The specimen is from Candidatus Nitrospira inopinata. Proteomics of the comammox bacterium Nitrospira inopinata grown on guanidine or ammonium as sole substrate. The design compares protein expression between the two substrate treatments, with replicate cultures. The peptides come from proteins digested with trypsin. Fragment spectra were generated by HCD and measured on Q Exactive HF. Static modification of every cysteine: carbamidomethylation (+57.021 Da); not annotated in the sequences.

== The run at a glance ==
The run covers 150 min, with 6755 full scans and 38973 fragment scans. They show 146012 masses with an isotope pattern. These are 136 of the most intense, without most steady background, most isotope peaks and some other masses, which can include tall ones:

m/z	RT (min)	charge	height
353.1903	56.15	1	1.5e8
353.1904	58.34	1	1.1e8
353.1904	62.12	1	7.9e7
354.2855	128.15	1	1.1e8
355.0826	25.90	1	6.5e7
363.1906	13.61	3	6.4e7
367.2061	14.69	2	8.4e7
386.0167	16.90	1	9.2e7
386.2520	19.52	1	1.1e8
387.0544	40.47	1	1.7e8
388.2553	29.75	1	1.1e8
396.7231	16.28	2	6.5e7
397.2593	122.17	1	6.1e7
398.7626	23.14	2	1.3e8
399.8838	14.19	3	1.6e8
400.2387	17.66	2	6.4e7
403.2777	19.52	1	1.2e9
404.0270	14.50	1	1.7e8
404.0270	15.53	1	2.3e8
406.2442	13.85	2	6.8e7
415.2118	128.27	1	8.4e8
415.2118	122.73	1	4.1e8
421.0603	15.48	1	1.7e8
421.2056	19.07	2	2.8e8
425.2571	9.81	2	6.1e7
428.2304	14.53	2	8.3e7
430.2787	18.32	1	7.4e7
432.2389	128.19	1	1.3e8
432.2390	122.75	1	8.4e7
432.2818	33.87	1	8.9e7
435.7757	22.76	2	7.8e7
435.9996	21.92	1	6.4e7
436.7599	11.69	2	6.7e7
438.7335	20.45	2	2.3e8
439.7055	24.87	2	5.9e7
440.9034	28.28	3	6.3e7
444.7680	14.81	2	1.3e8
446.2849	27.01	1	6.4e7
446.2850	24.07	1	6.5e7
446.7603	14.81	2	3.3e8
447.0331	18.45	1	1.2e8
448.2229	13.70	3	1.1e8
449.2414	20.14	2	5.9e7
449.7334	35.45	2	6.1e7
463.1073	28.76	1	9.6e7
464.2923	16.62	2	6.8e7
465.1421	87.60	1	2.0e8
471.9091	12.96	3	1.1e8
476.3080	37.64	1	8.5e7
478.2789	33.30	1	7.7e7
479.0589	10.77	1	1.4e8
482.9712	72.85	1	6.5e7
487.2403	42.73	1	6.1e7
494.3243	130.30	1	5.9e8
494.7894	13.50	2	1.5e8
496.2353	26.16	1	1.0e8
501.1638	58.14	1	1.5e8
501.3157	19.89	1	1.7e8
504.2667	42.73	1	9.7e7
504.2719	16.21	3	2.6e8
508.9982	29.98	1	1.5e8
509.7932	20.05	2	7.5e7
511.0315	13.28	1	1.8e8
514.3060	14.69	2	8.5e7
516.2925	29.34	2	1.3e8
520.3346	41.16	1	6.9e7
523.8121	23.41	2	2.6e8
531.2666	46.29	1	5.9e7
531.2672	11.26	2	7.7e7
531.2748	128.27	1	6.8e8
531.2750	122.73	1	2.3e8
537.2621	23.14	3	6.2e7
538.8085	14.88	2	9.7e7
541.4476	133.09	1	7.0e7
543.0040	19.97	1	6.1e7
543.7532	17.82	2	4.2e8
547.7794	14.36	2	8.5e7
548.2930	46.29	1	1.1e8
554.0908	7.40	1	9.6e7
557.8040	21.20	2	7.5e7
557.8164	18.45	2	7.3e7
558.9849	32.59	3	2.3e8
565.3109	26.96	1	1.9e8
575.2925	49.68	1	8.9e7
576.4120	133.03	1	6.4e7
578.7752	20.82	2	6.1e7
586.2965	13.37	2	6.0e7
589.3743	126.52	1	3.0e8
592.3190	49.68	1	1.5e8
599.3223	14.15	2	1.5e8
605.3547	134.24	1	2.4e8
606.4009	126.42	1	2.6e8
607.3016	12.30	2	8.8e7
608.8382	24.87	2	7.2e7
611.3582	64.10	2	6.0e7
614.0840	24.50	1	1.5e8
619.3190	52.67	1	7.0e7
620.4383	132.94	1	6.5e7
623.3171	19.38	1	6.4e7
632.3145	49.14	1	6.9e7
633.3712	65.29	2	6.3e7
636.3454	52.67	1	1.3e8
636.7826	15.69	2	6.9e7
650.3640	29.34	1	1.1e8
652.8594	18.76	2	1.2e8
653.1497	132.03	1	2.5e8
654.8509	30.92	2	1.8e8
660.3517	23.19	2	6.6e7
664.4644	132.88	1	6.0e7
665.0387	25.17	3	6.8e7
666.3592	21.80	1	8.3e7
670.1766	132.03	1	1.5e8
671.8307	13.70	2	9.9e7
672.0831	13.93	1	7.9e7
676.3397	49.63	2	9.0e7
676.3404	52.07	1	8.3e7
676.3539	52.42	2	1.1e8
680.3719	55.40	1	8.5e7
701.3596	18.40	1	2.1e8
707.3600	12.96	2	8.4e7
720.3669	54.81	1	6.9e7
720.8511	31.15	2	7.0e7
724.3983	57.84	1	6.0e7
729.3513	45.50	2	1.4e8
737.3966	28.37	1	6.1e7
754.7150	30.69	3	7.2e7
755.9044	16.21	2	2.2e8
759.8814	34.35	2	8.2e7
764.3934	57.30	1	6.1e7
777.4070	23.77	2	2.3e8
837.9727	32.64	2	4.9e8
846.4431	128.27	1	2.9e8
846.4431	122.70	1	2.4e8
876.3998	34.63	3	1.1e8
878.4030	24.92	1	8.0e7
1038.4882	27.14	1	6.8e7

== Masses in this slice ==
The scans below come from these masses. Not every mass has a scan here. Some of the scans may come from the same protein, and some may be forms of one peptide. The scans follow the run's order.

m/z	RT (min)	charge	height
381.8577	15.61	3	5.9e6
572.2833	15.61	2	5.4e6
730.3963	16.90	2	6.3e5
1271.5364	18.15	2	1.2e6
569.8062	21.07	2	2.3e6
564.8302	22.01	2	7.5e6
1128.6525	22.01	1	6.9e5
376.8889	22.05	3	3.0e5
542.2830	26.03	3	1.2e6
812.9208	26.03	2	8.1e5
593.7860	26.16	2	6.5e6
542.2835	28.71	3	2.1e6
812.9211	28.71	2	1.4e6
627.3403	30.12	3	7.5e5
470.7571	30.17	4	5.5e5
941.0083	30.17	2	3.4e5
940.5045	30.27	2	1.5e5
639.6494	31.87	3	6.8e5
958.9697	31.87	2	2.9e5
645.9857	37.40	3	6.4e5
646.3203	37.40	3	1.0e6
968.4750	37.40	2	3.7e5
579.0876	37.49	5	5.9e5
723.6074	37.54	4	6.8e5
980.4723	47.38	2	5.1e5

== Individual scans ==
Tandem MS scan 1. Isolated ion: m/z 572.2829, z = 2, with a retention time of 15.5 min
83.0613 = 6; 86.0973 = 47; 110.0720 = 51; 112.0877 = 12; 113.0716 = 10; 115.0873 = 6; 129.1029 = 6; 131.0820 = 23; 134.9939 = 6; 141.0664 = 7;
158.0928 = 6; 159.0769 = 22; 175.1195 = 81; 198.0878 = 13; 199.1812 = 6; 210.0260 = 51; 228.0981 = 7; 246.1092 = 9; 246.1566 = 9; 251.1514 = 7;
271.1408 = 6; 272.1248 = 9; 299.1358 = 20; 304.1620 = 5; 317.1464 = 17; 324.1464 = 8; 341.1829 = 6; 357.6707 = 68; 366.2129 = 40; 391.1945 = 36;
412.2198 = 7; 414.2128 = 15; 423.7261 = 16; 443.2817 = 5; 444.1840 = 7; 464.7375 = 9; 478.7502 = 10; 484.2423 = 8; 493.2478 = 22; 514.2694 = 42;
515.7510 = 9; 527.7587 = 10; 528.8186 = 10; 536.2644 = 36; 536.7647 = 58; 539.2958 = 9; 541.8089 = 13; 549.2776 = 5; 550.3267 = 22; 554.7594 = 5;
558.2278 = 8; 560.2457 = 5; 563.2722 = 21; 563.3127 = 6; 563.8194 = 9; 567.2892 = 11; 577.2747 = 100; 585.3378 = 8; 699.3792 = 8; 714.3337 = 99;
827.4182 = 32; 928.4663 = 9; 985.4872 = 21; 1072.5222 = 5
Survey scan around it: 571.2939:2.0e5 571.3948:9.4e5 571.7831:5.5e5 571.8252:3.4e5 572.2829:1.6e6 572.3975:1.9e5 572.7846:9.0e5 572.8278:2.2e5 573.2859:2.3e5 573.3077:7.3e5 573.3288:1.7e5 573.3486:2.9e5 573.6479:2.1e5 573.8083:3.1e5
Possible peptides:
1) ASGTLHWSER, probability 99%
Source protein: Amidohydrolase (NITINOP_2052, A0A0S4KUP1, Candidatus Nitrospira)
Explained peaks: Imm-L/I = 86.0973; Imm-H = 110.0720; Imm-R-NH3 = 112.0877; a2 = 131.0820; b2-H2O = 141.0664; y1-NH3 = 158.0928; b2 = 159.0769; y1 = 175.1195; b3-H2O = 198.0878; internal SGT-H2O = 228.0981; internal SGT = 246.1092; internal LH = 251.1514; b4-H2O = 299.1358; y2 = 304.1620; b4 = 317.1464; internal HW = 324.1464; y5 2+ = 357.6707; y3 = 391.1945; b5-H2O = 412.2198; y6 2+ = 414.2128; y7 2+ = 464.7375; y8-H2O 2+ = 484.2423; y8 2+ = 493.2478; y9-H2O 2+ = 527.7587; y9 2+ = 536.7647; a6 = 539.2958; b6-H2O = 549.2776; y4-NH3 = 560.2457; precursor-H2O 2+ = 563.2722; b6 = 567.2892; y4 = 577.2747; y5 = 714.3337; y6 = 827.4182; y7 = 928.4663; y8 = 985.4872; y9 = 1072.5222

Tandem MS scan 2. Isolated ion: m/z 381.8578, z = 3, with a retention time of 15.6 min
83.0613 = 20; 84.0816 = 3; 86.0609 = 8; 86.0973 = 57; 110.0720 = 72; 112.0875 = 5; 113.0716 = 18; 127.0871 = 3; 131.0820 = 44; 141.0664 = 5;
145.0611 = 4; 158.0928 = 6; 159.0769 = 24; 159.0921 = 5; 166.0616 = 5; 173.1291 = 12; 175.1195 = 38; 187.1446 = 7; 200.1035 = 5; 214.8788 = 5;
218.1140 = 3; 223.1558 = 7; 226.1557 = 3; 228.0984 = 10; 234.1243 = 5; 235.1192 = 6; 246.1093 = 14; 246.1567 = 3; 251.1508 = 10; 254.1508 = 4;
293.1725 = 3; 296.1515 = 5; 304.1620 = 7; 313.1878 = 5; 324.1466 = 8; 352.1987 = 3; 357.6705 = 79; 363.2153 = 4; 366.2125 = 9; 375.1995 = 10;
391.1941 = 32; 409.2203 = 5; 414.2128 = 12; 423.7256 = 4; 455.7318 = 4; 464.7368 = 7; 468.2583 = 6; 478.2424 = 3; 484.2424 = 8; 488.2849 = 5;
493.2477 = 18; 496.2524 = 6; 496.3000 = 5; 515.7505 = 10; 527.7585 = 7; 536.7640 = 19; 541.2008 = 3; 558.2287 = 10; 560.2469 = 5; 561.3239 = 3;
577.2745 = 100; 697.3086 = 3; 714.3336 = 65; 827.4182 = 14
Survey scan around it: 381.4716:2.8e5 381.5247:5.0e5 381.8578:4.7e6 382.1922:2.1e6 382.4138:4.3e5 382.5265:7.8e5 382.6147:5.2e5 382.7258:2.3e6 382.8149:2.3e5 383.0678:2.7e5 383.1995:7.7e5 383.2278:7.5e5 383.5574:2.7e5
The same neutral mass as scan 1, in a different charge state and at about the same time. Recurring here: scan 1's y4, y5, y5 2+, y6, y6 2+, y7 2+, y8 2+ and y9 2+.
Possible peptides:
1) ASGTLHWSER, probability 99%
Source protein: Amidohydrolase (NITINOP_2052, A0A0S4KUP1, Candidatus Nitrospira)
Explained peaks: Imm-L/I = 86.0973; Imm-H = 110.0720; Imm-R-NH3 = 112.0875; a2 = 131.0820; b2-H2O = 141.0664; internal SG = 145.0611; y1-NH3 = 158.0928; b2 = 159.0769; Imm-W = 159.0921; y1 = 175.1195; internal LH-CO = 223.1558; internal SGT-H2O = 228.0984; internal SGT = 246.1093; internal LH = 251.1508; internal HW-CO = 296.1515; y2 = 304.1620; internal HW = 324.1466; internal TLH = 352.1987; y5 2+ = 357.6705; y3 = 391.1941; internal GTLH = 409.2203; y6 2+ = 414.2128; y7-H2O 2+ = 455.7318; y7 2+ = 464.7368; y8-H2O 2+ = 484.2424; y8 2+ = 493.2477; y9-H2O 2+ = 527.7585; y9 2+ = 536.7640; y4-NH3 = 560.2469; y4 = 577.2745; y5-NH3 = 697.3086; y5 = 714.3336; y6 = 827.4182

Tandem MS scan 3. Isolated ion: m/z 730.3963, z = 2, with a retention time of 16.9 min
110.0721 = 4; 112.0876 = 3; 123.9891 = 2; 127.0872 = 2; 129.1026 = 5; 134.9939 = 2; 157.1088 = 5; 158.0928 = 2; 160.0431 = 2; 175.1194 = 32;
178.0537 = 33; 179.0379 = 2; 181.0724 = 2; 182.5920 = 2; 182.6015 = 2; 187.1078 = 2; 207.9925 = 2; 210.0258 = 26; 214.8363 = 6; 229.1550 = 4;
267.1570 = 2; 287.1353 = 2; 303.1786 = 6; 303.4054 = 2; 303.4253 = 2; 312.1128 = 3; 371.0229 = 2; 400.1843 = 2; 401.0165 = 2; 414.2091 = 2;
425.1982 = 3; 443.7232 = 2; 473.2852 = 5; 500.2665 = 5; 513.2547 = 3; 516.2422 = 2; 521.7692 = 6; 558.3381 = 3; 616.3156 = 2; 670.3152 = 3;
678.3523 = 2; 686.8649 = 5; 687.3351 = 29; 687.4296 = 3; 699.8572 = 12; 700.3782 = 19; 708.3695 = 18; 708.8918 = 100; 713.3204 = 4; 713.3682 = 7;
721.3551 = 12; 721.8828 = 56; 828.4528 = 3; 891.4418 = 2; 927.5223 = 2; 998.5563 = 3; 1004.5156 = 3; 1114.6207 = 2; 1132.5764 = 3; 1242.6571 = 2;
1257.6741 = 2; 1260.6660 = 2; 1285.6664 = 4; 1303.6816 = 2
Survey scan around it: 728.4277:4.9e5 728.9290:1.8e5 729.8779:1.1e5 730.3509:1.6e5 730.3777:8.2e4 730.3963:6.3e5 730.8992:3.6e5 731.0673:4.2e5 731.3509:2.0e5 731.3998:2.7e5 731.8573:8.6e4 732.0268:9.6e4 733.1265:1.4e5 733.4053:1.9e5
Possible peptides:
1) RK(carb)QLQMVAGTER, probability 80%
2) (carb)-RKQLQMVAGTER, probability 5%
Source protein: Amidohydrolase (NITINOP_2052, A0A0S4KUP1, Candidatus Nitrospira)
Explained peaks (best match): Imm-R-NH3 = 112.0876; y1-H2O = 157.1088; y1-NH3 = 158.0928; y1 = 175.1194; y2-NH3 = 287.1353; y5-NH3 = 516.2422; precursor-NH3 2+ = 721.8828; b6 = 828.4528; y8 = 891.4418; b7 = 927.5223; b8 = 998.5563; y9 = 1004.5156; y10 = 1132.5764; a11 = 1257.6741; b11 = 1285.6664; y11 = 1303.6816

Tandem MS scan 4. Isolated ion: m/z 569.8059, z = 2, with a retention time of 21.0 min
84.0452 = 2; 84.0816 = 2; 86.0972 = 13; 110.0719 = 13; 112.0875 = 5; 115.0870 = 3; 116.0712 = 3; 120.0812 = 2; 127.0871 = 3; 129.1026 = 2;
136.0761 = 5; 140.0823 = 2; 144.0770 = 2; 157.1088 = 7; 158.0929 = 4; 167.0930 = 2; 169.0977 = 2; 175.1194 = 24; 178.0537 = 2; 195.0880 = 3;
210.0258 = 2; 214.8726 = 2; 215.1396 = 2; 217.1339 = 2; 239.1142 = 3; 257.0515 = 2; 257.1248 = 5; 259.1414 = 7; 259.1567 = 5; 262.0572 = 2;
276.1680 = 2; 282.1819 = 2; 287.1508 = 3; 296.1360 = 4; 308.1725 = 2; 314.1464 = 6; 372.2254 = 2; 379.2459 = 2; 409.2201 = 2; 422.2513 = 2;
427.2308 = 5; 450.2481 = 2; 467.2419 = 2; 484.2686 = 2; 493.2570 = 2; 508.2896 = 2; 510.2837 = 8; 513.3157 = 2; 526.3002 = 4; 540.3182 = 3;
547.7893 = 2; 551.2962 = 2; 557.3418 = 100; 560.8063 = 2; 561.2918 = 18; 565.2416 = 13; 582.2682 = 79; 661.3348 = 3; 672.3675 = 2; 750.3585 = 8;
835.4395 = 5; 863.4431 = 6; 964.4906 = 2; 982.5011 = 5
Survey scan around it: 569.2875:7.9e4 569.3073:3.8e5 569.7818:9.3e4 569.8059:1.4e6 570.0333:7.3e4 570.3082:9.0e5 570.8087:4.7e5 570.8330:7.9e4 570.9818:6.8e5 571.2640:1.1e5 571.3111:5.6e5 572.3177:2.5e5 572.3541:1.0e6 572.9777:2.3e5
Possible peptides:
1) RFYDPALTR, probability 99%
Source protein: Uncharacterized protein (NITINOP_3306, A0A0S4L053, Candidatus Nitrospira)
Explained peaks: Imm-L/I = 86.0972; Imm-R-NH3 = 112.0875; Imm-F = 120.0812; Imm-Y = 136.0761; y1-H2O = 157.1088; y1-NH3 = 158.0929; internal PA = 169.0977; y1 = 175.1194; internal LT = 215.1396; y2-NH3 = 259.1414; y2 = 276.1680; internal PAL = 282.1819; b2-NH3 = 287.1508; y3-NH3 = 372.2254; b3 = 467.2419; y5-NH3 = 540.3182; y5 = 557.3418; precursor-NH3 2+ = 561.2918; b4-NH3 = 565.2416; b4 = 582.2682; y6 = 672.3675; b6 = 750.3585; y7 = 835.4395; b7 = 863.4431; b8 = 964.4906; y8 = 982.5011

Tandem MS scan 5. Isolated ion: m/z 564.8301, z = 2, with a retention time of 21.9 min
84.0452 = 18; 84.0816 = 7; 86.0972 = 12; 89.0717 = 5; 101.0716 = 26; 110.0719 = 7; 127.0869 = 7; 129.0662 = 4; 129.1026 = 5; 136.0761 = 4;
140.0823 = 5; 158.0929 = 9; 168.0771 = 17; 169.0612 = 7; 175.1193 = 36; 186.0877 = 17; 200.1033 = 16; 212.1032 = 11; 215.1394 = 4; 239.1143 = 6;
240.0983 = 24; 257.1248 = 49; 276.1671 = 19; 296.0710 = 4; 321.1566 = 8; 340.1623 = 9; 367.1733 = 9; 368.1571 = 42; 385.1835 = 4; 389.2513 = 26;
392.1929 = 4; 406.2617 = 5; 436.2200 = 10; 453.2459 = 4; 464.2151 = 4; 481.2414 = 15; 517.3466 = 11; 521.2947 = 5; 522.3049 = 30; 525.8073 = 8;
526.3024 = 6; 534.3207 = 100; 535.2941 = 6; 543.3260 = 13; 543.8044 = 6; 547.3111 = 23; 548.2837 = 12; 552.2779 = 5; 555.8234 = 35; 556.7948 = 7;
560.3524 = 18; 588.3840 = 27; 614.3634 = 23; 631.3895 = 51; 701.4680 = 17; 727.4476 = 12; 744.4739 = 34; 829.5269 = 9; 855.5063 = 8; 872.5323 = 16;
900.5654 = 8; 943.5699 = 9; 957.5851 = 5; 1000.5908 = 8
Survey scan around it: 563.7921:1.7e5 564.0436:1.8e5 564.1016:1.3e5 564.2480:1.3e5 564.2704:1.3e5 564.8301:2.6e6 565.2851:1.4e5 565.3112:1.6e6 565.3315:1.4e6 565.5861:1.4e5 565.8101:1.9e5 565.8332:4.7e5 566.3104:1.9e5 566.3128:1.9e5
Possible peptides:
1) QGAQLAK(carb)LTR, probability 90%
Source protein: Amidohydrolase (NITINOP_2052, A0A0S4KUP1, Candidatus Nitrospira)
Explained peaks: Imm-Q-NH3 = 84.0452; Imm-L/I = 86.0972; a1 = 101.0716; internal GA = 129.0662; a2 = 158.0929; b2-H2O = 168.0771; b2-NH3 = 169.0612; y1 = 175.1193; b2 = 186.0877; internal AQ = 200.1033; internal LT = 215.1394; b3-H2O = 239.1143; b3-NH3 = 240.0983; b3 = 257.1248; y2 = 276.1671; b4-H2O = 367.1733; b4-NH3 = 368.1571; b4 = 385.1835; y3 = 389.2513; b5-NH3 = 481.2414; y4-NH3 = 543.3260; b6-NH3 = 552.2779; precursor-H2O 2+ = 555.8234; y4 = 560.3524; y5-NH3 = 614.3634; y5 = 631.3895; y6-NH3 = 727.4476; y6 = 744.4739; y7-NH3 = 855.5063; y7 = 872.5323; y8 = 943.5699; y9 = 1000.5908

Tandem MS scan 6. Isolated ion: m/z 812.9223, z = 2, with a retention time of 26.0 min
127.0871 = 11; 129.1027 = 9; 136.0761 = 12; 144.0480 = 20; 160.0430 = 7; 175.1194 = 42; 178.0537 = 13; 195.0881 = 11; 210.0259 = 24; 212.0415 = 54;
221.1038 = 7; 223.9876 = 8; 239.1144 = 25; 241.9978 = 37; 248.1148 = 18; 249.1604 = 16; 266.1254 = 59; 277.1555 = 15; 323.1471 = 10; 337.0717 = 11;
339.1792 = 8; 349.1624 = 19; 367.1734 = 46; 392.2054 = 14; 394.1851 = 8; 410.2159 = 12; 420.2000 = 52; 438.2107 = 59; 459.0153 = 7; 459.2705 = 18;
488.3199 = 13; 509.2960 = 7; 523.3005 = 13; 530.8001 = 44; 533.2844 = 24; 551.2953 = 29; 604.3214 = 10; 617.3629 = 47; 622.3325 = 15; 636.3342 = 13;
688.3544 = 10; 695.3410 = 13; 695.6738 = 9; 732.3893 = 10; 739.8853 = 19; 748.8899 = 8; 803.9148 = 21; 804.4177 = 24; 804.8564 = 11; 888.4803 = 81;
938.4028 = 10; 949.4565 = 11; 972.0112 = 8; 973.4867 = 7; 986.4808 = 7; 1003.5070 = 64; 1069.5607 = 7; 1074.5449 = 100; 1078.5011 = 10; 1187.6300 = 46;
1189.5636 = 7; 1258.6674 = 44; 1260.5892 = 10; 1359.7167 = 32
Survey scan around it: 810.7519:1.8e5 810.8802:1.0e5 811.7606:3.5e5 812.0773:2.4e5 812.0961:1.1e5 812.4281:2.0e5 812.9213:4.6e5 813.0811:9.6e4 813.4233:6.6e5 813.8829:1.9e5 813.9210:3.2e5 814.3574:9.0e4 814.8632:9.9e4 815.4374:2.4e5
Possible peptides:
1) AGHTAIADGVDEVTLR, probability 99%
Source protein: Amidohydrolase (NITINOP_2052, A0A0S4KUP1, Candidatus Nitrospira)
Explained peaks: y1 = 175.1194; internal GH = 195.0881; internal HT-H2O = 221.1038; internal HT = 239.1144; b3-H2O = 248.1148; b3 = 266.1254; a4 = 339.1792; b4-H2O = 349.1624; b4 = 367.1734; a5 = 410.2159; b5-H2O = 420.2000; b5 = 438.2107; y4 = 488.3199; a6 = 523.3005; b6-H2O = 533.2844; b6 = 551.2953; b7-H2O = 604.3214; y5 = 617.3629; b7 = 622.3325; y6 = 732.3893; y14-H2O 2+ = 739.8853; y14 2+ = 748.8899; precursor-H2O 2+ = 803.9148; precursor-H2O 2+ M+1 = 804.4177; y8 = 888.4803; y9-NH3 = 986.4808; y9 = 1003.5070; y10 = 1074.5449; y11 = 1187.6300; y12 = 1258.6674; y13 = 1359.7167

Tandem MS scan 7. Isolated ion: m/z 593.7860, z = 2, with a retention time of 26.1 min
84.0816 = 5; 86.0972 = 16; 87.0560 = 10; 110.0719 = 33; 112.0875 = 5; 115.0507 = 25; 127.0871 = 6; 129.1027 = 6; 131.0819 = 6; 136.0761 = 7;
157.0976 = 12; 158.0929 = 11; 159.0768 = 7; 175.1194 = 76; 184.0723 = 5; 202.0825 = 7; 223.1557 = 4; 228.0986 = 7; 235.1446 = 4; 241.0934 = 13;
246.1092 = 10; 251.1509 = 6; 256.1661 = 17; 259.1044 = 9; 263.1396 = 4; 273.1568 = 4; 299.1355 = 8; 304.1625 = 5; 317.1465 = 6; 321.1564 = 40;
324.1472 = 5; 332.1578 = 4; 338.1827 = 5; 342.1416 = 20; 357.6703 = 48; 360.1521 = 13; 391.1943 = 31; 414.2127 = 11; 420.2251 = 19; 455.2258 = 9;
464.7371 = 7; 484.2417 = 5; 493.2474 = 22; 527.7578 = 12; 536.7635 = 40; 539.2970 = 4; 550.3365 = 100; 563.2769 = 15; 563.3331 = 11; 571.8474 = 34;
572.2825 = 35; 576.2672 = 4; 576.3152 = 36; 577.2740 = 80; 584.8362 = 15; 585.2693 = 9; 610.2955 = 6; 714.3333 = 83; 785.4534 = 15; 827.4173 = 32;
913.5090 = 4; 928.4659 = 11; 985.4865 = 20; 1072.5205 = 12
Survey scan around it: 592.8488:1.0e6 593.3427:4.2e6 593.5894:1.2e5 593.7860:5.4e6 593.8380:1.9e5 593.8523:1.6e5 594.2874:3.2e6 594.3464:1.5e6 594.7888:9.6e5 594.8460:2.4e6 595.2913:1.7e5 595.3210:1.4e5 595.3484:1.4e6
Against scan 2, the neutral mass is about 43.01 Da heavier. Recurring here: that scan's y4, y5, y5 2+, y6, y6 2+, y7 2+, y8 2+ and y9 2+. Moved by the same mass: that scan's b2 to 202.0825.
Possible peptides:
1) (carb)-ASGTLHWSER, probability 90%
Source protein: Amidohydrolase (NITINOP_2052, A0A0S4KUP1, Candidatus Nitrospira)
Explained peaks: Imm-L/I = 86.0972; a1 = 87.0560; Imm-H = 110.0719; Imm-R-NH3 = 112.0875; b1 = 115.0507; internal GT-CO = 131.0819; y1-NH3 = 158.0929; internal GT = 159.0768; y1 = 175.1194; b2-H2O = 184.0723; b2 = 202.0825; internal LH-CO = 223.1557; internal SGT-H2O = 228.0986; b3-H2O = 241.0934; internal SGT = 246.1092; internal LH = 251.1509; b3 = 259.1044; y2 = 304.1625; internal HW = 324.1472; a4 = 332.1578; b4-H2O = 342.1416; y5 2+ = 357.6703; b4 = 360.1521; y3 = 391.1943; y6 2+ = 414.2127; b5-H2O = 455.2258; y7 2+ = 464.7371; y8-H2O 2+ = 484.2417; y8 2+ = 493.2474; y9-H2O 2+ = 527.7578; y9 2+ = 536.7635; y4 = 577.2740; precursor-NH3 2+ = 585.2693; b6 = 610.2955; y5 = 714.3333; y6 = 827.4173; y7 = 928.4659; y8 = 985.4865; y9 = 1072.5205

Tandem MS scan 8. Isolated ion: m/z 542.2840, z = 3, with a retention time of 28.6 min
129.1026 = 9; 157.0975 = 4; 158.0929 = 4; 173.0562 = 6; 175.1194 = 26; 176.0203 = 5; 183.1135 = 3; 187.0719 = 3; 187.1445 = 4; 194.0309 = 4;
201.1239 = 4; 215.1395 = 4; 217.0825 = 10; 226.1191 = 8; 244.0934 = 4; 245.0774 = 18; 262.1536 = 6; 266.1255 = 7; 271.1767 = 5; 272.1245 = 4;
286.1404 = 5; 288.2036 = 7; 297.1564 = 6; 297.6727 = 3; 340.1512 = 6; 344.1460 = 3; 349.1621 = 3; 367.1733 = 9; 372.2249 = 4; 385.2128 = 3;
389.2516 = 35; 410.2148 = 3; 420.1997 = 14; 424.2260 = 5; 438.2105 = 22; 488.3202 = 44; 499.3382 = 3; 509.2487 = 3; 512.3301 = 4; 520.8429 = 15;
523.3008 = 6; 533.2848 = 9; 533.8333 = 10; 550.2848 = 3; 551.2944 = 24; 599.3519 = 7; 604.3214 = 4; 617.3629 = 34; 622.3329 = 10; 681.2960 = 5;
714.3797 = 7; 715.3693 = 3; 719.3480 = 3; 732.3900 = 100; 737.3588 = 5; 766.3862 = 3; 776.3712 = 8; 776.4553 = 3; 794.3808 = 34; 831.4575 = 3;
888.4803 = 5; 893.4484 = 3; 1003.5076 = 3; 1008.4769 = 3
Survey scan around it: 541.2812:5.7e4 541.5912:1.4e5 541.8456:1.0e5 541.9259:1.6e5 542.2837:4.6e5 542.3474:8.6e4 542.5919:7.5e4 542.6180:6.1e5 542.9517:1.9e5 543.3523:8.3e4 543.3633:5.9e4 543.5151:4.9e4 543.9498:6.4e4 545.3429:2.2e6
Same neutral mass as scan 6, in a different charge state, but 3 min later. Recurring here: that scan's b6, b7, y1, y4, y5, y6, y8 and y9.
Possible peptides:
1) AGHTAIADGVDEVTLR, probability 99%
Source protein: Amidohydrolase (NITINOP_2052, A0A0S4KUP1, Candidatus Nitrospira)
Explained peaks: internal GV-CO = 129.1026; internal GV = 157.0975; y1-NH3 = 158.0929; internal DG = 173.0562; y1 = 175.1194; internal VT-H2O = 183.1135; internal AD = 187.0719; internal TL-CO = 187.1445; internal VT = 201.1239; internal TL = 215.1395; internal DE-CO = 217.0825; internal ADG = 244.0934; internal DE = 245.0774; b3 = 266.1255; y2-NH3 = 271.1767; internal DGV = 272.1245; y2 = 288.2036; internal VDE = 344.1460; b4-H2O = 349.1621; b4 = 367.1733; y3-NH3 = 372.2249; y3 = 389.2516; a5 = 410.2148; b5-H2O = 420.1997; b5 = 438.2105; y4 = 488.3202; a6 = 523.3008; b6-H2O = 533.2848; b6 = 551.2944; y5-H2O = 599.3519; b7-H2O = 604.3214; y5 = 617.3629; b7 = 622.3329; y6-H2O = 714.3797; y6-NH3 = 715.3693; b8-H2O = 719.3480; y6 = 732.3900; b8 = 737.3588; a9 = 766.3862; b9-H2O = 776.3712; b9 = 794.3808; y7 = 831.4575; y8 = 888.4803; b10 = 893.4484; y9 = 1003.5076; b11 = 1008.4769

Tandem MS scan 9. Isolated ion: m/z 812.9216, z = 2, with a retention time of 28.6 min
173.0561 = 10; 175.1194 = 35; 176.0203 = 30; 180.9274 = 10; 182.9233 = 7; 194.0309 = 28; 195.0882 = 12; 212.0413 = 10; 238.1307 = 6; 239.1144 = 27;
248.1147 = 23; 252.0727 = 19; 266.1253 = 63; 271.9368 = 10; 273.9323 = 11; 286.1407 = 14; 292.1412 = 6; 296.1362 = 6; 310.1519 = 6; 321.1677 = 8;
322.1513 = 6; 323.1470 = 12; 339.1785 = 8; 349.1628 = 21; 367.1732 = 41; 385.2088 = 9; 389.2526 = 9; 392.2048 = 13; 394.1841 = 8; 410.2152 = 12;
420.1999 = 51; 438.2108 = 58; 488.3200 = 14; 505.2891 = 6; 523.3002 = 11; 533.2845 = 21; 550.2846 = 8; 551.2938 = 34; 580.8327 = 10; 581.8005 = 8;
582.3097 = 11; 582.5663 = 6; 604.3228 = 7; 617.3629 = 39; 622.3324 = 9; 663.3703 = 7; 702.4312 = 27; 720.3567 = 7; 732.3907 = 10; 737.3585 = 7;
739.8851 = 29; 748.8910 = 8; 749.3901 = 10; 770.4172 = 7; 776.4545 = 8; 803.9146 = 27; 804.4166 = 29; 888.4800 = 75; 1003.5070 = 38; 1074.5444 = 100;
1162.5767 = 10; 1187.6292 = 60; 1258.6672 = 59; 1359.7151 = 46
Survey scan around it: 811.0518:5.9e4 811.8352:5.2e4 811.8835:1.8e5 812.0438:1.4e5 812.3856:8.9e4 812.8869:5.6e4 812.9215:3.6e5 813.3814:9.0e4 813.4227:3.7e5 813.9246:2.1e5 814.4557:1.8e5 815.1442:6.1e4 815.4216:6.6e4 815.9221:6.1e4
Same precursor as scan 6, but 3 min later. Recurring here: scan 6's y6, y8, y9, y10, y11, y12, y13 and y14 2+.
Possible peptides:
1) AGHTAIADGVDEVTLR, probability 99%
Source protein: Amidohydrolase (NITINOP_2052, A0A0S4KUP1, Candidatus Nitrospira)
Explained peaks: internal DG = 173.0561; y1 = 175.1194; internal GH = 195.0882; a3 = 238.1307; internal HT = 239.1144; b3-H2O = 248.1147; b3 = 266.1253; internal HTA-H2O = 292.1412; internal GHT = 296.1362; internal HTA = 310.1519; a4 = 339.1785; b4-H2O = 349.1628; b4 = 367.1732; y3 = 389.2526; a5 = 410.2152; b5-H2O = 420.1999; b5 = 438.2108; y4 = 488.3200; a6 = 523.3002; b6-H2O = 533.2845; b6 = 551.2938; b7-H2O = 604.3228; y5 = 617.3629; b7 = 622.3324; y6 = 732.3907; b8 = 737.3585; y14-H2O 2+ = 739.8851; y14 2+ = 748.8910; y14 2+ M+1 = 749.3901; precursor-H2O 2+ = 803.9146; precursor-H2O 2+ M+1 = 804.4166; y8 = 888.4800; y9 = 1003.5070; y10 = 1074.5444; y11 = 1187.6292; y12 = 1258.6672; y13 = 1359.7151

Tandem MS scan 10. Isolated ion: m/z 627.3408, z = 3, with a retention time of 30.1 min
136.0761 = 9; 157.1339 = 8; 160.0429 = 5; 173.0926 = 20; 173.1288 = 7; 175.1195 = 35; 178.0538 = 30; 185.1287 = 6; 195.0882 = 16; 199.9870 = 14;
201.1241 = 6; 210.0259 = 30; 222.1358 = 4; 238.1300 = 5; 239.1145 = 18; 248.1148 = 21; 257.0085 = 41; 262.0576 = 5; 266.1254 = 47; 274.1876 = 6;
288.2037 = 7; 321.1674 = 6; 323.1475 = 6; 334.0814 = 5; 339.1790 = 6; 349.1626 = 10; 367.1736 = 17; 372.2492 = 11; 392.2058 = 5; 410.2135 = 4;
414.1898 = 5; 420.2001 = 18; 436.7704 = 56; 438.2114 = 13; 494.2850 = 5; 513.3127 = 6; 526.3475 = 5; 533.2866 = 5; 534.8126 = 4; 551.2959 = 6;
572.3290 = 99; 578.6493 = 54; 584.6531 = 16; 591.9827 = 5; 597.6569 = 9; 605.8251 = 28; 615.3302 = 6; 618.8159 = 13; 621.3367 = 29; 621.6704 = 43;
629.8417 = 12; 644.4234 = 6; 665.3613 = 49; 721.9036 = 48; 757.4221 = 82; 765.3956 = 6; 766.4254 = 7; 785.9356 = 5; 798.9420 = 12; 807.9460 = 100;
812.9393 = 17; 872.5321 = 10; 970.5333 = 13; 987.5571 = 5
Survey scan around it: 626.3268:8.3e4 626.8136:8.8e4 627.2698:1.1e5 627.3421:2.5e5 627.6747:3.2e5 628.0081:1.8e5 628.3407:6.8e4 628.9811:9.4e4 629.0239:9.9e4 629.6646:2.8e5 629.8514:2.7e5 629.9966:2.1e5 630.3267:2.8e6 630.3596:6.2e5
Against scan 8, the neutral mass is about 255.17 Da heavier. Recurring here: scan 8's b3, b4, b5, b6 and y1. Moved by the same mass: that scan's y3 to 644.4234 (y5 here), y5 to 872.5321 (y7 here), y6 to 987.5571 (y8 here).
Possible peptides:
1) AGHTAIADGVDEVTLRVR, probability 99%
Source protein: Amidohydrolase (NITINOP_2052, A0A0S4KUP1, Candidatus Nitrospira)
Explained peaks: internal AI-CO = 157.1339; internal TA = 173.0926; internal VT-CO = 173.1288; y1 = 175.1195; internal AI = 185.1287; internal GH = 195.0882; internal VT = 201.1241; a3 = 238.1300; internal HT = 239.1145; b3-H2O = 248.1148; b3 = 266.1254; y2 = 274.1876; a4 = 339.1790; b4-H2O = 349.1626; b4 = 367.1736; y6 2+ = 372.2492; a5 = 410.2135; b5-H2O = 420.2001; y7 2+ = 436.7704; b5 = 438.2114; y8 2+ = 494.2850; y4-NH3 = 526.3475; b6-H2O = 533.2866; y9-H2O 2+ = 534.8126; b6 = 551.2959; y10 2+ = 572.3290; y16 3+ = 584.6531; precursor-H2O 3+ = 621.3367; precursor-H2O 3+ M+1 = 621.6704; y11 2+ = 629.8417; y5 = 644.4234; y12 2+ = 665.3613; y13 2+ = 721.9036; y14 2+ = 757.4221; y15-H2O 2+ = 798.9420; y15 2+ = 807.9460; y7 = 872.5321; y8-NH3 = 970.5333; y8 = 987.5571

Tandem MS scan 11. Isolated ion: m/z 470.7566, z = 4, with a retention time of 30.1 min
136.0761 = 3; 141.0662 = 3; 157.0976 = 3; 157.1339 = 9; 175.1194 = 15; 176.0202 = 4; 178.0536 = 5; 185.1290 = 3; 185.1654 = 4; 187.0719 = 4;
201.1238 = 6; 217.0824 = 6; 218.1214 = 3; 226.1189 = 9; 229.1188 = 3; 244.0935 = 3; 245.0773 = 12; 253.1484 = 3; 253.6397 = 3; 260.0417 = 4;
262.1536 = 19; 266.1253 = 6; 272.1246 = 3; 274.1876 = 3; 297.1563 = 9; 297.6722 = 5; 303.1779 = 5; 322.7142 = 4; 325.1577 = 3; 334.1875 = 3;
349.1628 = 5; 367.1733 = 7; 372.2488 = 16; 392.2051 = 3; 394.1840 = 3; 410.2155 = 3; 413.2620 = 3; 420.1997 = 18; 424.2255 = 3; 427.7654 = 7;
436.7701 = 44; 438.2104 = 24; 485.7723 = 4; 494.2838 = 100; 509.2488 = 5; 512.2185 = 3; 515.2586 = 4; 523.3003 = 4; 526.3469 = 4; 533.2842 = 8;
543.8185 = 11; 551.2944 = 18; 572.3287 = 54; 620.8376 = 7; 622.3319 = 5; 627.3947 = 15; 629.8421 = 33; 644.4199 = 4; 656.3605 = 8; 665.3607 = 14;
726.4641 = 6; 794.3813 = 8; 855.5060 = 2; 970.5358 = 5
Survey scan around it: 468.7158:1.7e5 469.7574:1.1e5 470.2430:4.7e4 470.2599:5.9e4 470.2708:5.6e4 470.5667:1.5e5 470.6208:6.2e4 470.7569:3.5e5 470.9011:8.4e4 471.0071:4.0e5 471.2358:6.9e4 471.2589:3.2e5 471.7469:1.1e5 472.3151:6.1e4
Same neutral mass as scan 10, in a different charge state and at about the same time. The peaks in common include scan 10's y2, y5, y6 2+, y7 2+, y8 2+, y10 2+, y11 2+ and y12 2+.
Possible peptides:
1) AGHTAIADGVDEVTLRVR, probability 99%
Source protein: Amidohydrolase (NITINOP_2052, A0A0S4KUP1, Candidatus Nitrospira)
Explained peaks: internal GV = 157.0976; internal AI-CO = 157.1339; y1 = 175.1194; internal AI = 185.1290; internal AD = 187.0719; internal VT = 201.1238; internal DE-CO = 217.0824; internal EV = 229.1188; internal ADG = 244.0935; internal DE = 245.0773; b3 = 266.1253; internal DGV = 272.1246; y2 = 274.1876; y5 2+ = 322.7142; b4-H2O = 349.1628; b4 = 367.1733; y6 2+ = 372.2488; a5 = 410.2155; y3-NH3 = 413.2620; b5-H2O = 420.1997; y7-H2O 2+ = 427.7654; y7 2+ = 436.7701; b5 = 438.2104; y8-NH3 2+ = 485.7723; y8 2+ = 494.2838; a6 = 523.3003; y4-NH3 = 526.3469; b6-H2O = 533.2842; y9 2+ = 543.8185; b6 = 551.2944; y10 2+ = 572.3287; y11-H2O 2+ = 620.8376; b7 = 622.3319; y5-NH3 = 627.3947; y11 2+ = 629.8421; y5 = 644.4199; y12-H2O 2+ = 656.3605; y12 2+ = 665.3607; y6-NH3 = 726.4641; b9 = 794.3813; y7-NH3 = 855.5060; y8-NH3 = 970.5358

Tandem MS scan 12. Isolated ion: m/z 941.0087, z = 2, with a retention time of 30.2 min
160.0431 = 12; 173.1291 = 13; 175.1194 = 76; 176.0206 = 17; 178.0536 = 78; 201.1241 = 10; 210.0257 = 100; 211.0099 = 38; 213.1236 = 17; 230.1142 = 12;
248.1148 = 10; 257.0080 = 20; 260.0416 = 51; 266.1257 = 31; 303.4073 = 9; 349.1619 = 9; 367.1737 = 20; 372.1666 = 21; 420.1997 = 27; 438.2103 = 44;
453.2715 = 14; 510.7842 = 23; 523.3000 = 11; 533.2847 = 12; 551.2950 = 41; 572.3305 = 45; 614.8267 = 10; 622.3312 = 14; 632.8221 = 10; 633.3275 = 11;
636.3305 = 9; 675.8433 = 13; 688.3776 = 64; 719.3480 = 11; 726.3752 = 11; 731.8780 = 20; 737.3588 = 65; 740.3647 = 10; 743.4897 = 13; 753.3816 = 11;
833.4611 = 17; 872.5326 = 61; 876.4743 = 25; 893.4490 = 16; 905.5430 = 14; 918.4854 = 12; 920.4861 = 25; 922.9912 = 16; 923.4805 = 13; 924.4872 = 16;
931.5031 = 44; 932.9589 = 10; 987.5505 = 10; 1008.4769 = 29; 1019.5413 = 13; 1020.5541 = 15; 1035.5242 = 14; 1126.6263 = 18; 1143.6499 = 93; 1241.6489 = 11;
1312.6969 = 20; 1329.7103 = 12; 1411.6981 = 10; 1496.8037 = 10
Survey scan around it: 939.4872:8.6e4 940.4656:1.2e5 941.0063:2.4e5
Possible peptides:
1) AGHTAIADGVDEVTLRVR isolated at M+1, probability 99%
Source protein: Amidohydrolase (NITINOP_2052, A0A0S4KUP1, Candidatus Nitrospira)
Explained peaks: internal VT-CO = 173.1291; y1 = 175.1194; internal VT = 201.1241; b3-H2O = 248.1148; b3 = 266.1257; b4-H2O = 349.1619; b4 = 367.1737; b5-H2O = 420.1997; b5 = 438.2103; a6 = 523.3000; b6-H2O = 533.2847; b6 = 551.2950; y10 2+ = 572.3305; b7 = 622.3312; b8-H2O = 719.3480; b8 = 737.3588; y6 = 743.4897; y7 = 872.5326; y16 2+ = 876.4743; b10 = 893.4490; precursor-H2O 2+ = 931.5031; y8 = 987.5505; b11 = 1008.4769; y10-NH3 = 1126.6263; y10 = 1143.6499; y11-NH3 = 1241.6489; y12-NH3 = 1312.6969; y12 = 1329.7103; y14-NH3 = 1496.8037

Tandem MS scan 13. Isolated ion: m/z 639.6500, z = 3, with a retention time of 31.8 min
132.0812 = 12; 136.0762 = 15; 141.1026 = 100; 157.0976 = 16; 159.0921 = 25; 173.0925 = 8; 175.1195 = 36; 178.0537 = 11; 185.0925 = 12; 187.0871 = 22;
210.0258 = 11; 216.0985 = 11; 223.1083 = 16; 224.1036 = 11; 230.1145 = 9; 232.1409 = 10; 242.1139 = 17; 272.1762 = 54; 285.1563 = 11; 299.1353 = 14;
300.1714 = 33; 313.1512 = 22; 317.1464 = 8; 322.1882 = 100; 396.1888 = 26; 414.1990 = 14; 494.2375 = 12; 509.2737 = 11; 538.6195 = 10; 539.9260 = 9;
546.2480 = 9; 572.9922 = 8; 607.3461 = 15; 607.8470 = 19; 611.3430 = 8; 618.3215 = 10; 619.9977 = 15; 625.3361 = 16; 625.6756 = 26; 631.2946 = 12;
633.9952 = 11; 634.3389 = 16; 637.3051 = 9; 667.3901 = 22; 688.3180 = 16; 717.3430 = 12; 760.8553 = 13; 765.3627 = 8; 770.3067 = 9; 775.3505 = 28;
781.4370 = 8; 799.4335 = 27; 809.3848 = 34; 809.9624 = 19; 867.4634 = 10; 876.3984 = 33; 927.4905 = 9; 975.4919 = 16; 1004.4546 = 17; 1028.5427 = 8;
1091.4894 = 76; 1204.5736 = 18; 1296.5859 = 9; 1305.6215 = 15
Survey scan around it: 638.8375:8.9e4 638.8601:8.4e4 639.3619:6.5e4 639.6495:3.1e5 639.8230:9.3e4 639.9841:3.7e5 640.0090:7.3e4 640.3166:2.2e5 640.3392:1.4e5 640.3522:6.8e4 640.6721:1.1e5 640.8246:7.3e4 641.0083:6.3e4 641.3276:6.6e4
Possible peptides:
1) IWPSGATISQTSGHGDFR, probability 99%
Source protein: Amidohydrolase (NITINOP_2052, A0A0S4KUP1, Candidatus Nitrospira)
Explained peaks: internal PS-CO = 157.0976; Imm-W = 159.0921; internal AT = 173.0925; y1 = 175.1195; internal PS = 185.0925; internal SQ = 216.0985; internal PSG-H2O = 224.1036; internal QT = 230.1145; internal PSG = 242.1139; a2 = 272.1762; internal SQT-H2O = 299.1353; b2 = 300.1714; internal PSGA = 313.1512; internal SQT = 317.1464; y2 = 322.1882; internal PSGAT = 414.1990; y4 = 494.2375; y16 3+ = 539.9260; y10 2+ = 546.2480; y5 = 631.2946; y6 = 688.3180; y14 2+ = 717.3430; y15 2+ = 760.8553; y7 = 775.3505; y16 2+ = 809.3848; y8 = 876.3984; y9 = 1004.4546; y10 = 1091.4894; y11 = 1204.5736; y12 = 1305.6215

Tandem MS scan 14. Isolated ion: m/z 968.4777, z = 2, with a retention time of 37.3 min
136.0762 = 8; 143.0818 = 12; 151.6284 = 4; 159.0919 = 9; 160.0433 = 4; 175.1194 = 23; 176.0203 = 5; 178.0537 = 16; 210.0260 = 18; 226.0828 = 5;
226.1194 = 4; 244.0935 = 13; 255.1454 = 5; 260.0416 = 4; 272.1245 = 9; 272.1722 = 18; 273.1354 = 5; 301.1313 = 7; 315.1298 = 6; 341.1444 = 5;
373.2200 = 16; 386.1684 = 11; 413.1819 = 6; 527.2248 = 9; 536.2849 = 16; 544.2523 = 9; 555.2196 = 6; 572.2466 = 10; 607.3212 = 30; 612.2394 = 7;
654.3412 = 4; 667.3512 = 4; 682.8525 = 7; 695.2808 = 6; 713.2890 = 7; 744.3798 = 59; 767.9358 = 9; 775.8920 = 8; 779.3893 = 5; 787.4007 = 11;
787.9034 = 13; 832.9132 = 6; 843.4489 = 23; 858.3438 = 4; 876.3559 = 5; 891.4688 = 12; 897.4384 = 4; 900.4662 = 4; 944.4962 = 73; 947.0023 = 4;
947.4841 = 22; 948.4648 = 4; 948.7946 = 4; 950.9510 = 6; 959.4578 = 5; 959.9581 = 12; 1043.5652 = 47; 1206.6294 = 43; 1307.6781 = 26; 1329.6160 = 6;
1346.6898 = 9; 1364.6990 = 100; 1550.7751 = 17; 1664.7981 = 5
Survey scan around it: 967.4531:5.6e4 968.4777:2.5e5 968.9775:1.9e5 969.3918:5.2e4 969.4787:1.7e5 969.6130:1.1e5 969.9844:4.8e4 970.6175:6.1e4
Possible peptides:
1) AAENWGTYVTVHAYTPR, probability 99%
Source protein: Amidohydrolase (NITINOP_2052, A0A0S4KUP1, Candidatus Nitrospira)
Explained peaks: Imm-Y = 136.0762; b2 = 143.0818; Imm-W = 159.0919; y1 = 175.1194; internal EN-H2O = 226.0828; internal EN = 244.0935; y2-NH3 = 255.1454; b3 = 272.1245; y2 = 272.1722; internal NW-CO = 273.1354; internal NW = 301.1313; internal AEN = 315.1298; y3 = 373.2200; b4 = 386.1684; y4 = 536.2849; a5 = 544.2523; b5-NH3 = 555.2196; b5 = 572.2466; y5 = 607.3212; b6-NH3 = 612.2394; y11 2+ = 654.3412; y12 2+ = 682.8525; b7-NH3 = 713.2890; y6 = 744.3798; y13 2+ = 775.8920; y14 2+ = 832.9132; y7 = 843.4489; b8-NH3 = 876.3559; y15 2+ = 897.4384; y8 = 944.4962; precursor-NH3 2+ = 959.9581; y9 = 1043.5652; y10 = 1206.6294; y11 = 1307.6781; b12 = 1329.6160; y12-H2O = 1346.6898; y12 = 1364.6990; y13 = 1550.7751

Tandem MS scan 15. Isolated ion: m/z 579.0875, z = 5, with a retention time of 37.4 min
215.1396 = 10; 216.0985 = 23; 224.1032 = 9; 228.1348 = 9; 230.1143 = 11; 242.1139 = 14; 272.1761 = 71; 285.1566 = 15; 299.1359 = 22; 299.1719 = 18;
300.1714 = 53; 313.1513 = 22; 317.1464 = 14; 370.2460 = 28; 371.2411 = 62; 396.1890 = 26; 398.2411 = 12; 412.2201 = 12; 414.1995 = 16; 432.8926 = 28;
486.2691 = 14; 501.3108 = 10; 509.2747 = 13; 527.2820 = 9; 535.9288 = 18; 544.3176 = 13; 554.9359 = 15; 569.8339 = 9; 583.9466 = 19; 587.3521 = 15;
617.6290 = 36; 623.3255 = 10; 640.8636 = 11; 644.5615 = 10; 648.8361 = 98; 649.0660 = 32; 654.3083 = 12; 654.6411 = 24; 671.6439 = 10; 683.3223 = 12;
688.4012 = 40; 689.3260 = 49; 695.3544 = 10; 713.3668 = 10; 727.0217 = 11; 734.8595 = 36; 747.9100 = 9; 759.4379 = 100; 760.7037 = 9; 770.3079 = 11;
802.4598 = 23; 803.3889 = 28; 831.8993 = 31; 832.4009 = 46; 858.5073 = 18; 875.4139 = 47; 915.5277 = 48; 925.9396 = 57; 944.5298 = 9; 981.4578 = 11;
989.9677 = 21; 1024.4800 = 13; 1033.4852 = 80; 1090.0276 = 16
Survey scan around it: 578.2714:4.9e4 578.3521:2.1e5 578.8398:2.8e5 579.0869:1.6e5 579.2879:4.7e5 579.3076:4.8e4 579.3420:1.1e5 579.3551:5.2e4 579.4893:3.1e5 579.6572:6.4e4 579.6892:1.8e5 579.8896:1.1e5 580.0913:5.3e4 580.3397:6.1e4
Possible peptides:
1) IWPSGATISQTSGHGDFRSPWHDVPR, probability 99%
Source protein: Amidohydrolase (NITINOP_2052, A0A0S4KUP1, Candidatus Nitrospira)
Explained peaks: internal TI = 215.1396; internal SQ = 216.0985; internal PSG-H2O = 224.1032; internal QT = 230.1143; internal PSG = 242.1139; internal SQT-H2O = 299.1359; b2 = 300.1714; internal PSGA = 313.1513; internal SQT = 317.1464; y3 = 371.2411; internal PSGAT = 414.1995; y10 3+ = 432.8926; y4 = 486.2691; internal PSGATI = 527.2820; y13 3+ = 535.9288; y14 3+ = 554.9359; y15 3+ = 583.9466; y16 3+ = 617.6290; y5 = 623.3255; y10 2+ = 648.8361; y18 3+ = 689.3260; b7-H2O = 695.3544; b7 = 713.3668; y19 3+ = 727.0217; y12 2+ = 734.8595; y20 3+ = 760.7037; y13 2+ = 803.3889; y14 2+ = 831.8993; y23 3+ = 832.4009; y15 2+ = 875.4139; y16 2+ = 925.9396; y17-NH3 2+ = 981.4578; y17 2+ = 989.9677; y18-H2O 2+ = 1024.4800; y18 2+ = 1033.4852; y19 2+ = 1090.0276

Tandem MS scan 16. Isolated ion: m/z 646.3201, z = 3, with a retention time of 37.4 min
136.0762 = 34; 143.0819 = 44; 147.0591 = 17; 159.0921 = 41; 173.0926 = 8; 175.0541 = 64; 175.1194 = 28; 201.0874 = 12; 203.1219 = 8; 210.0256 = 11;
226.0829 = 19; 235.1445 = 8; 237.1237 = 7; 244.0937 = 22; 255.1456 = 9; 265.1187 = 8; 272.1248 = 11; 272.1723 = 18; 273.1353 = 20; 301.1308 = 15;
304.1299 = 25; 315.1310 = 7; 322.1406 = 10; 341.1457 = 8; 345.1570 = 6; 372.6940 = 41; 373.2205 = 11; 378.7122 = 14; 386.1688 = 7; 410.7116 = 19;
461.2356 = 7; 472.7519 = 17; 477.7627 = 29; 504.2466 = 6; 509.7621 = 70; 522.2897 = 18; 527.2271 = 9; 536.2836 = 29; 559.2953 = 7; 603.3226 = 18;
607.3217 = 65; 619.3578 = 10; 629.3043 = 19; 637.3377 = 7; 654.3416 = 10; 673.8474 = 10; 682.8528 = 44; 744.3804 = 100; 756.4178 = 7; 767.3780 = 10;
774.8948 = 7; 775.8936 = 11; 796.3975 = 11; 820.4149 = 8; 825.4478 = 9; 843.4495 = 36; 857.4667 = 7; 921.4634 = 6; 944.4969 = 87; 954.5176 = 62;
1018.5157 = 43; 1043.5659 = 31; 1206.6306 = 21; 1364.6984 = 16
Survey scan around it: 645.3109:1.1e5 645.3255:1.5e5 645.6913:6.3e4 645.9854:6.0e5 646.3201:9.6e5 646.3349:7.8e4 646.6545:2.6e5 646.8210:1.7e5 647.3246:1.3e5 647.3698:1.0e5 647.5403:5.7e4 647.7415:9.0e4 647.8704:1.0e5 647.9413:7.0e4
Possible peptides:
1) AAENWGTYVTVHAYTPR isolated at M+1, probability 99%
Source protein: Amidohydrolase (NITINOP_2052, A0A0S4KUP1, Candidatus Nitrospira)
Explained peaks: Imm-Y = 136.0762; b2 = 143.0819; Imm-W = 159.0921; internal AE-CO = 173.0926; y1 = 175.1194; internal AE = 201.0874; internal EN-H2O = 226.0829; internal TY-CO = 237.1237; internal EN = 244.0937; y2-NH3 = 255.1456; internal TY = 265.1187; b3 = 272.1248; y2 = 272.1723; internal NW-CO = 273.1353; internal NW = 301.1308; internal GTY-H2O = 304.1299; internal AEN = 315.1310; internal GTY = 322.1406; internal WGT = 345.1570; y6 2+ = 372.6940; y3 = 373.2205; b4 = 386.1688; y8 2+ = 472.7519; y9 2+ = 522.2897; y4 = 536.2836; y5 = 607.3217; y11 2+ = 654.3416; y12-H2O 2+ = 673.8474; y12 2+ = 682.8528; y6 = 744.3804; y13-NH3 2+ = 767.3780; y13 2+ = 775.8936; y7 = 843.4495; y8 = 944.4969; y9 = 1043.5659; y10 = 1206.6306; y12 = 1364.6984

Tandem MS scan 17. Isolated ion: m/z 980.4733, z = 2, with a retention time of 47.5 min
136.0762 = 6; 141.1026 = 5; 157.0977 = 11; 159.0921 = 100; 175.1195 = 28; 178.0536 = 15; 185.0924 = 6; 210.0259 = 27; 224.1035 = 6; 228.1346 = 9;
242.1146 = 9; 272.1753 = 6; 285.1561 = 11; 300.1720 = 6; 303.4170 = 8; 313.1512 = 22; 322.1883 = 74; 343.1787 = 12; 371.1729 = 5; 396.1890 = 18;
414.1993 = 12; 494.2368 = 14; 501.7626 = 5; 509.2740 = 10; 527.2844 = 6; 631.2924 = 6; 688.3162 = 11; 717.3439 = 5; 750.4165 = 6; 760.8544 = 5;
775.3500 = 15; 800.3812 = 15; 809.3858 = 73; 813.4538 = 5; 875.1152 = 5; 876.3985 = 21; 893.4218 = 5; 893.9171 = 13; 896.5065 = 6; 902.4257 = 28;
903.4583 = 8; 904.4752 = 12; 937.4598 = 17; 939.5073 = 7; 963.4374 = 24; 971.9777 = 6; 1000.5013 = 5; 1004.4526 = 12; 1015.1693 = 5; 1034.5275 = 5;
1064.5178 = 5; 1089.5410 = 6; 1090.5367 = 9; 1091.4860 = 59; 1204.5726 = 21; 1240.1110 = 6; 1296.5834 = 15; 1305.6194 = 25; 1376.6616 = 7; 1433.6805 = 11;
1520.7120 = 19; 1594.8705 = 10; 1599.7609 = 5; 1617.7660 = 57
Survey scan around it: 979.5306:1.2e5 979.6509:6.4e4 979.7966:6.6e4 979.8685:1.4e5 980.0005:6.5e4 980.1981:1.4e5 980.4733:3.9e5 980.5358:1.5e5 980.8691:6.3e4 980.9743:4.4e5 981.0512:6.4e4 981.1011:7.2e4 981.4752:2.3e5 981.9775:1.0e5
Relative to scan 13, this peptide measures about 43.00 Da heavier. The peaks in common include scan 13's y8, y9, y10, y11, y12, y14 2+, y15 2+ and y16 2+. Shifted by that mass: that scan's b2 to 343.1787.
Possible peptides:
1) (carb)-IWPSGATISQTSGHGDFR, probability 85%
Source protein: Amidohydrolase (NITINOP_2052, A0A0S4KUP1, Candidatus Nitrospira)
Explained peaks: b1 = 157.0977; Imm-W = 159.0921; y1 = 175.1195; internal PS = 185.0924; internal PSG-H2O = 224.1035; internal PSG = 242.1146; internal PSGA = 313.1512; y2 = 322.1883; b2 = 343.1787; internal WPS = 371.1729; internal PSGAT = 414.1993; y4 = 494.2368; internal PSGATI = 527.2844; y5 = 631.2924; y6 = 688.3162; y14 2+ = 717.3439; y15 2+ = 760.8544; y7 = 775.3500; y16-H2O 2+ = 800.3812; y16 2+ = 809.3858; y8 = 876.3985; b17 2+ = 893.4218; y17-NH3 2+ = 893.9171; y17 2+ = 902.4257; y9 = 1004.4526; y10 = 1091.4860; y11 = 1204.5726; y12 = 1305.6194; y13 = 1376.6616; y14 = 1433.6805; y15 = 1520.7120; y16-H2O = 1599.7609; y16 = 1617.7660

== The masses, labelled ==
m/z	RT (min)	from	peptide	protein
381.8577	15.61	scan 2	ASGTLHWSER	Amidohydrolase (A0A0S4KUP1)
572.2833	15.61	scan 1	ASGTLHWSER	Amidohydrolase (A0A0S4KUP1)
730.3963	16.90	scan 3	RK(carb)QLQMVAGTER (site uncertain)	Amidohydrolase (A0A0S4KUP1)
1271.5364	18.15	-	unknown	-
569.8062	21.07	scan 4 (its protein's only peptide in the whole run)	RFYDPALTR	Uncharacterized protein (A0A0S4L053) (rests on one peptide)
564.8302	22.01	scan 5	QGAQLAK(carb)LTR	Amidohydrolase (A0A0S4KUP1)
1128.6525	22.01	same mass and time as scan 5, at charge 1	QGAQLAK(carb)LTR	Amidohydrolase (A0A0S4KUP1)
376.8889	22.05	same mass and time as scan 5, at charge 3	QGAQLAK(carb)LTR	Amidohydrolase (A0A0S4KUP1)
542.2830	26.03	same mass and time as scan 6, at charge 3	AGHTAIADGVDEVTLR	Amidohydrolase (A0A0S4KUP1)
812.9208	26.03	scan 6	AGHTAIADGVDEVTLR	Amidohydrolase (A0A0S4KUP1)
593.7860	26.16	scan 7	(carb)-ASGTLHWSER	Amidohydrolase (A0A0S4KUP1)
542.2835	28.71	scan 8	AGHTAIADGVDEVTLR	Amidohydrolase (A0A0S4KUP1)
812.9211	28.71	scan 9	AGHTAIADGVDEVTLR	Amidohydrolase (A0A0S4KUP1)
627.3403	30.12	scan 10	AGHTAIADGVDEVTLRVR	Amidohydrolase (A0A0S4KUP1)
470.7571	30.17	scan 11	AGHTAIADGVDEVTLRVR	Amidohydrolase (A0A0S4KUP1)
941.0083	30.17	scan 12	AGHTAIADGVDEVTLRVR isolated at M+1	Amidohydrolase (A0A0S4KUP1)
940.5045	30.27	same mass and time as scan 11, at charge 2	AGHTAIADGVDEVTLRVR	Amidohydrolase (A0A0S4KUP1)
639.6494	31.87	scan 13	IWPSGATISQTSGHGDFR	Amidohydrolase (A0A0S4KUP1)
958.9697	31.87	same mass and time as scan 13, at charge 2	IWPSGATISQTSGHGDFR	Amidohydrolase (A0A0S4KUP1)
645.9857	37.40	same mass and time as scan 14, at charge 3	AAENWGTYVTVHAYTPR	Amidohydrolase (A0A0S4KUP1)
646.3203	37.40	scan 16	AAENWGTYVTVHAYTPR isolated at M+1	Amidohydrolase (A0A0S4KUP1)
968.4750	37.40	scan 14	AAENWGTYVTVHAYTPR	Amidohydrolase (A0A0S4KUP1)
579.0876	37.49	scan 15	IWPSGATISQTSGHGDFRSPWHDVPR	Amidohydrolase (A0A0S4KUP1)
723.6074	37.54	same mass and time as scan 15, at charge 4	IWPSGATISQTSGHGDFRSPWHDVPR	Amidohydrolase (A0A0S4KUP1)
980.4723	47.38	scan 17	(carb)-IWPSGATISQTSGHGDFR	Amidohydrolase (A0A0S4KUP1)

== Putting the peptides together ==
- Scans 1, 2, 3, 5, 6, 7, 8, 9, 10, 11, 12, 13, 14, 15, 16 and 17: 8 peptides of Amidohydrolase (NITINOP_2052, A0A0S4KUP1, Candidatus Nitrospira). These scans cover residues 160-213, 254-270, 326-337 and 365-374 of its 453 residues.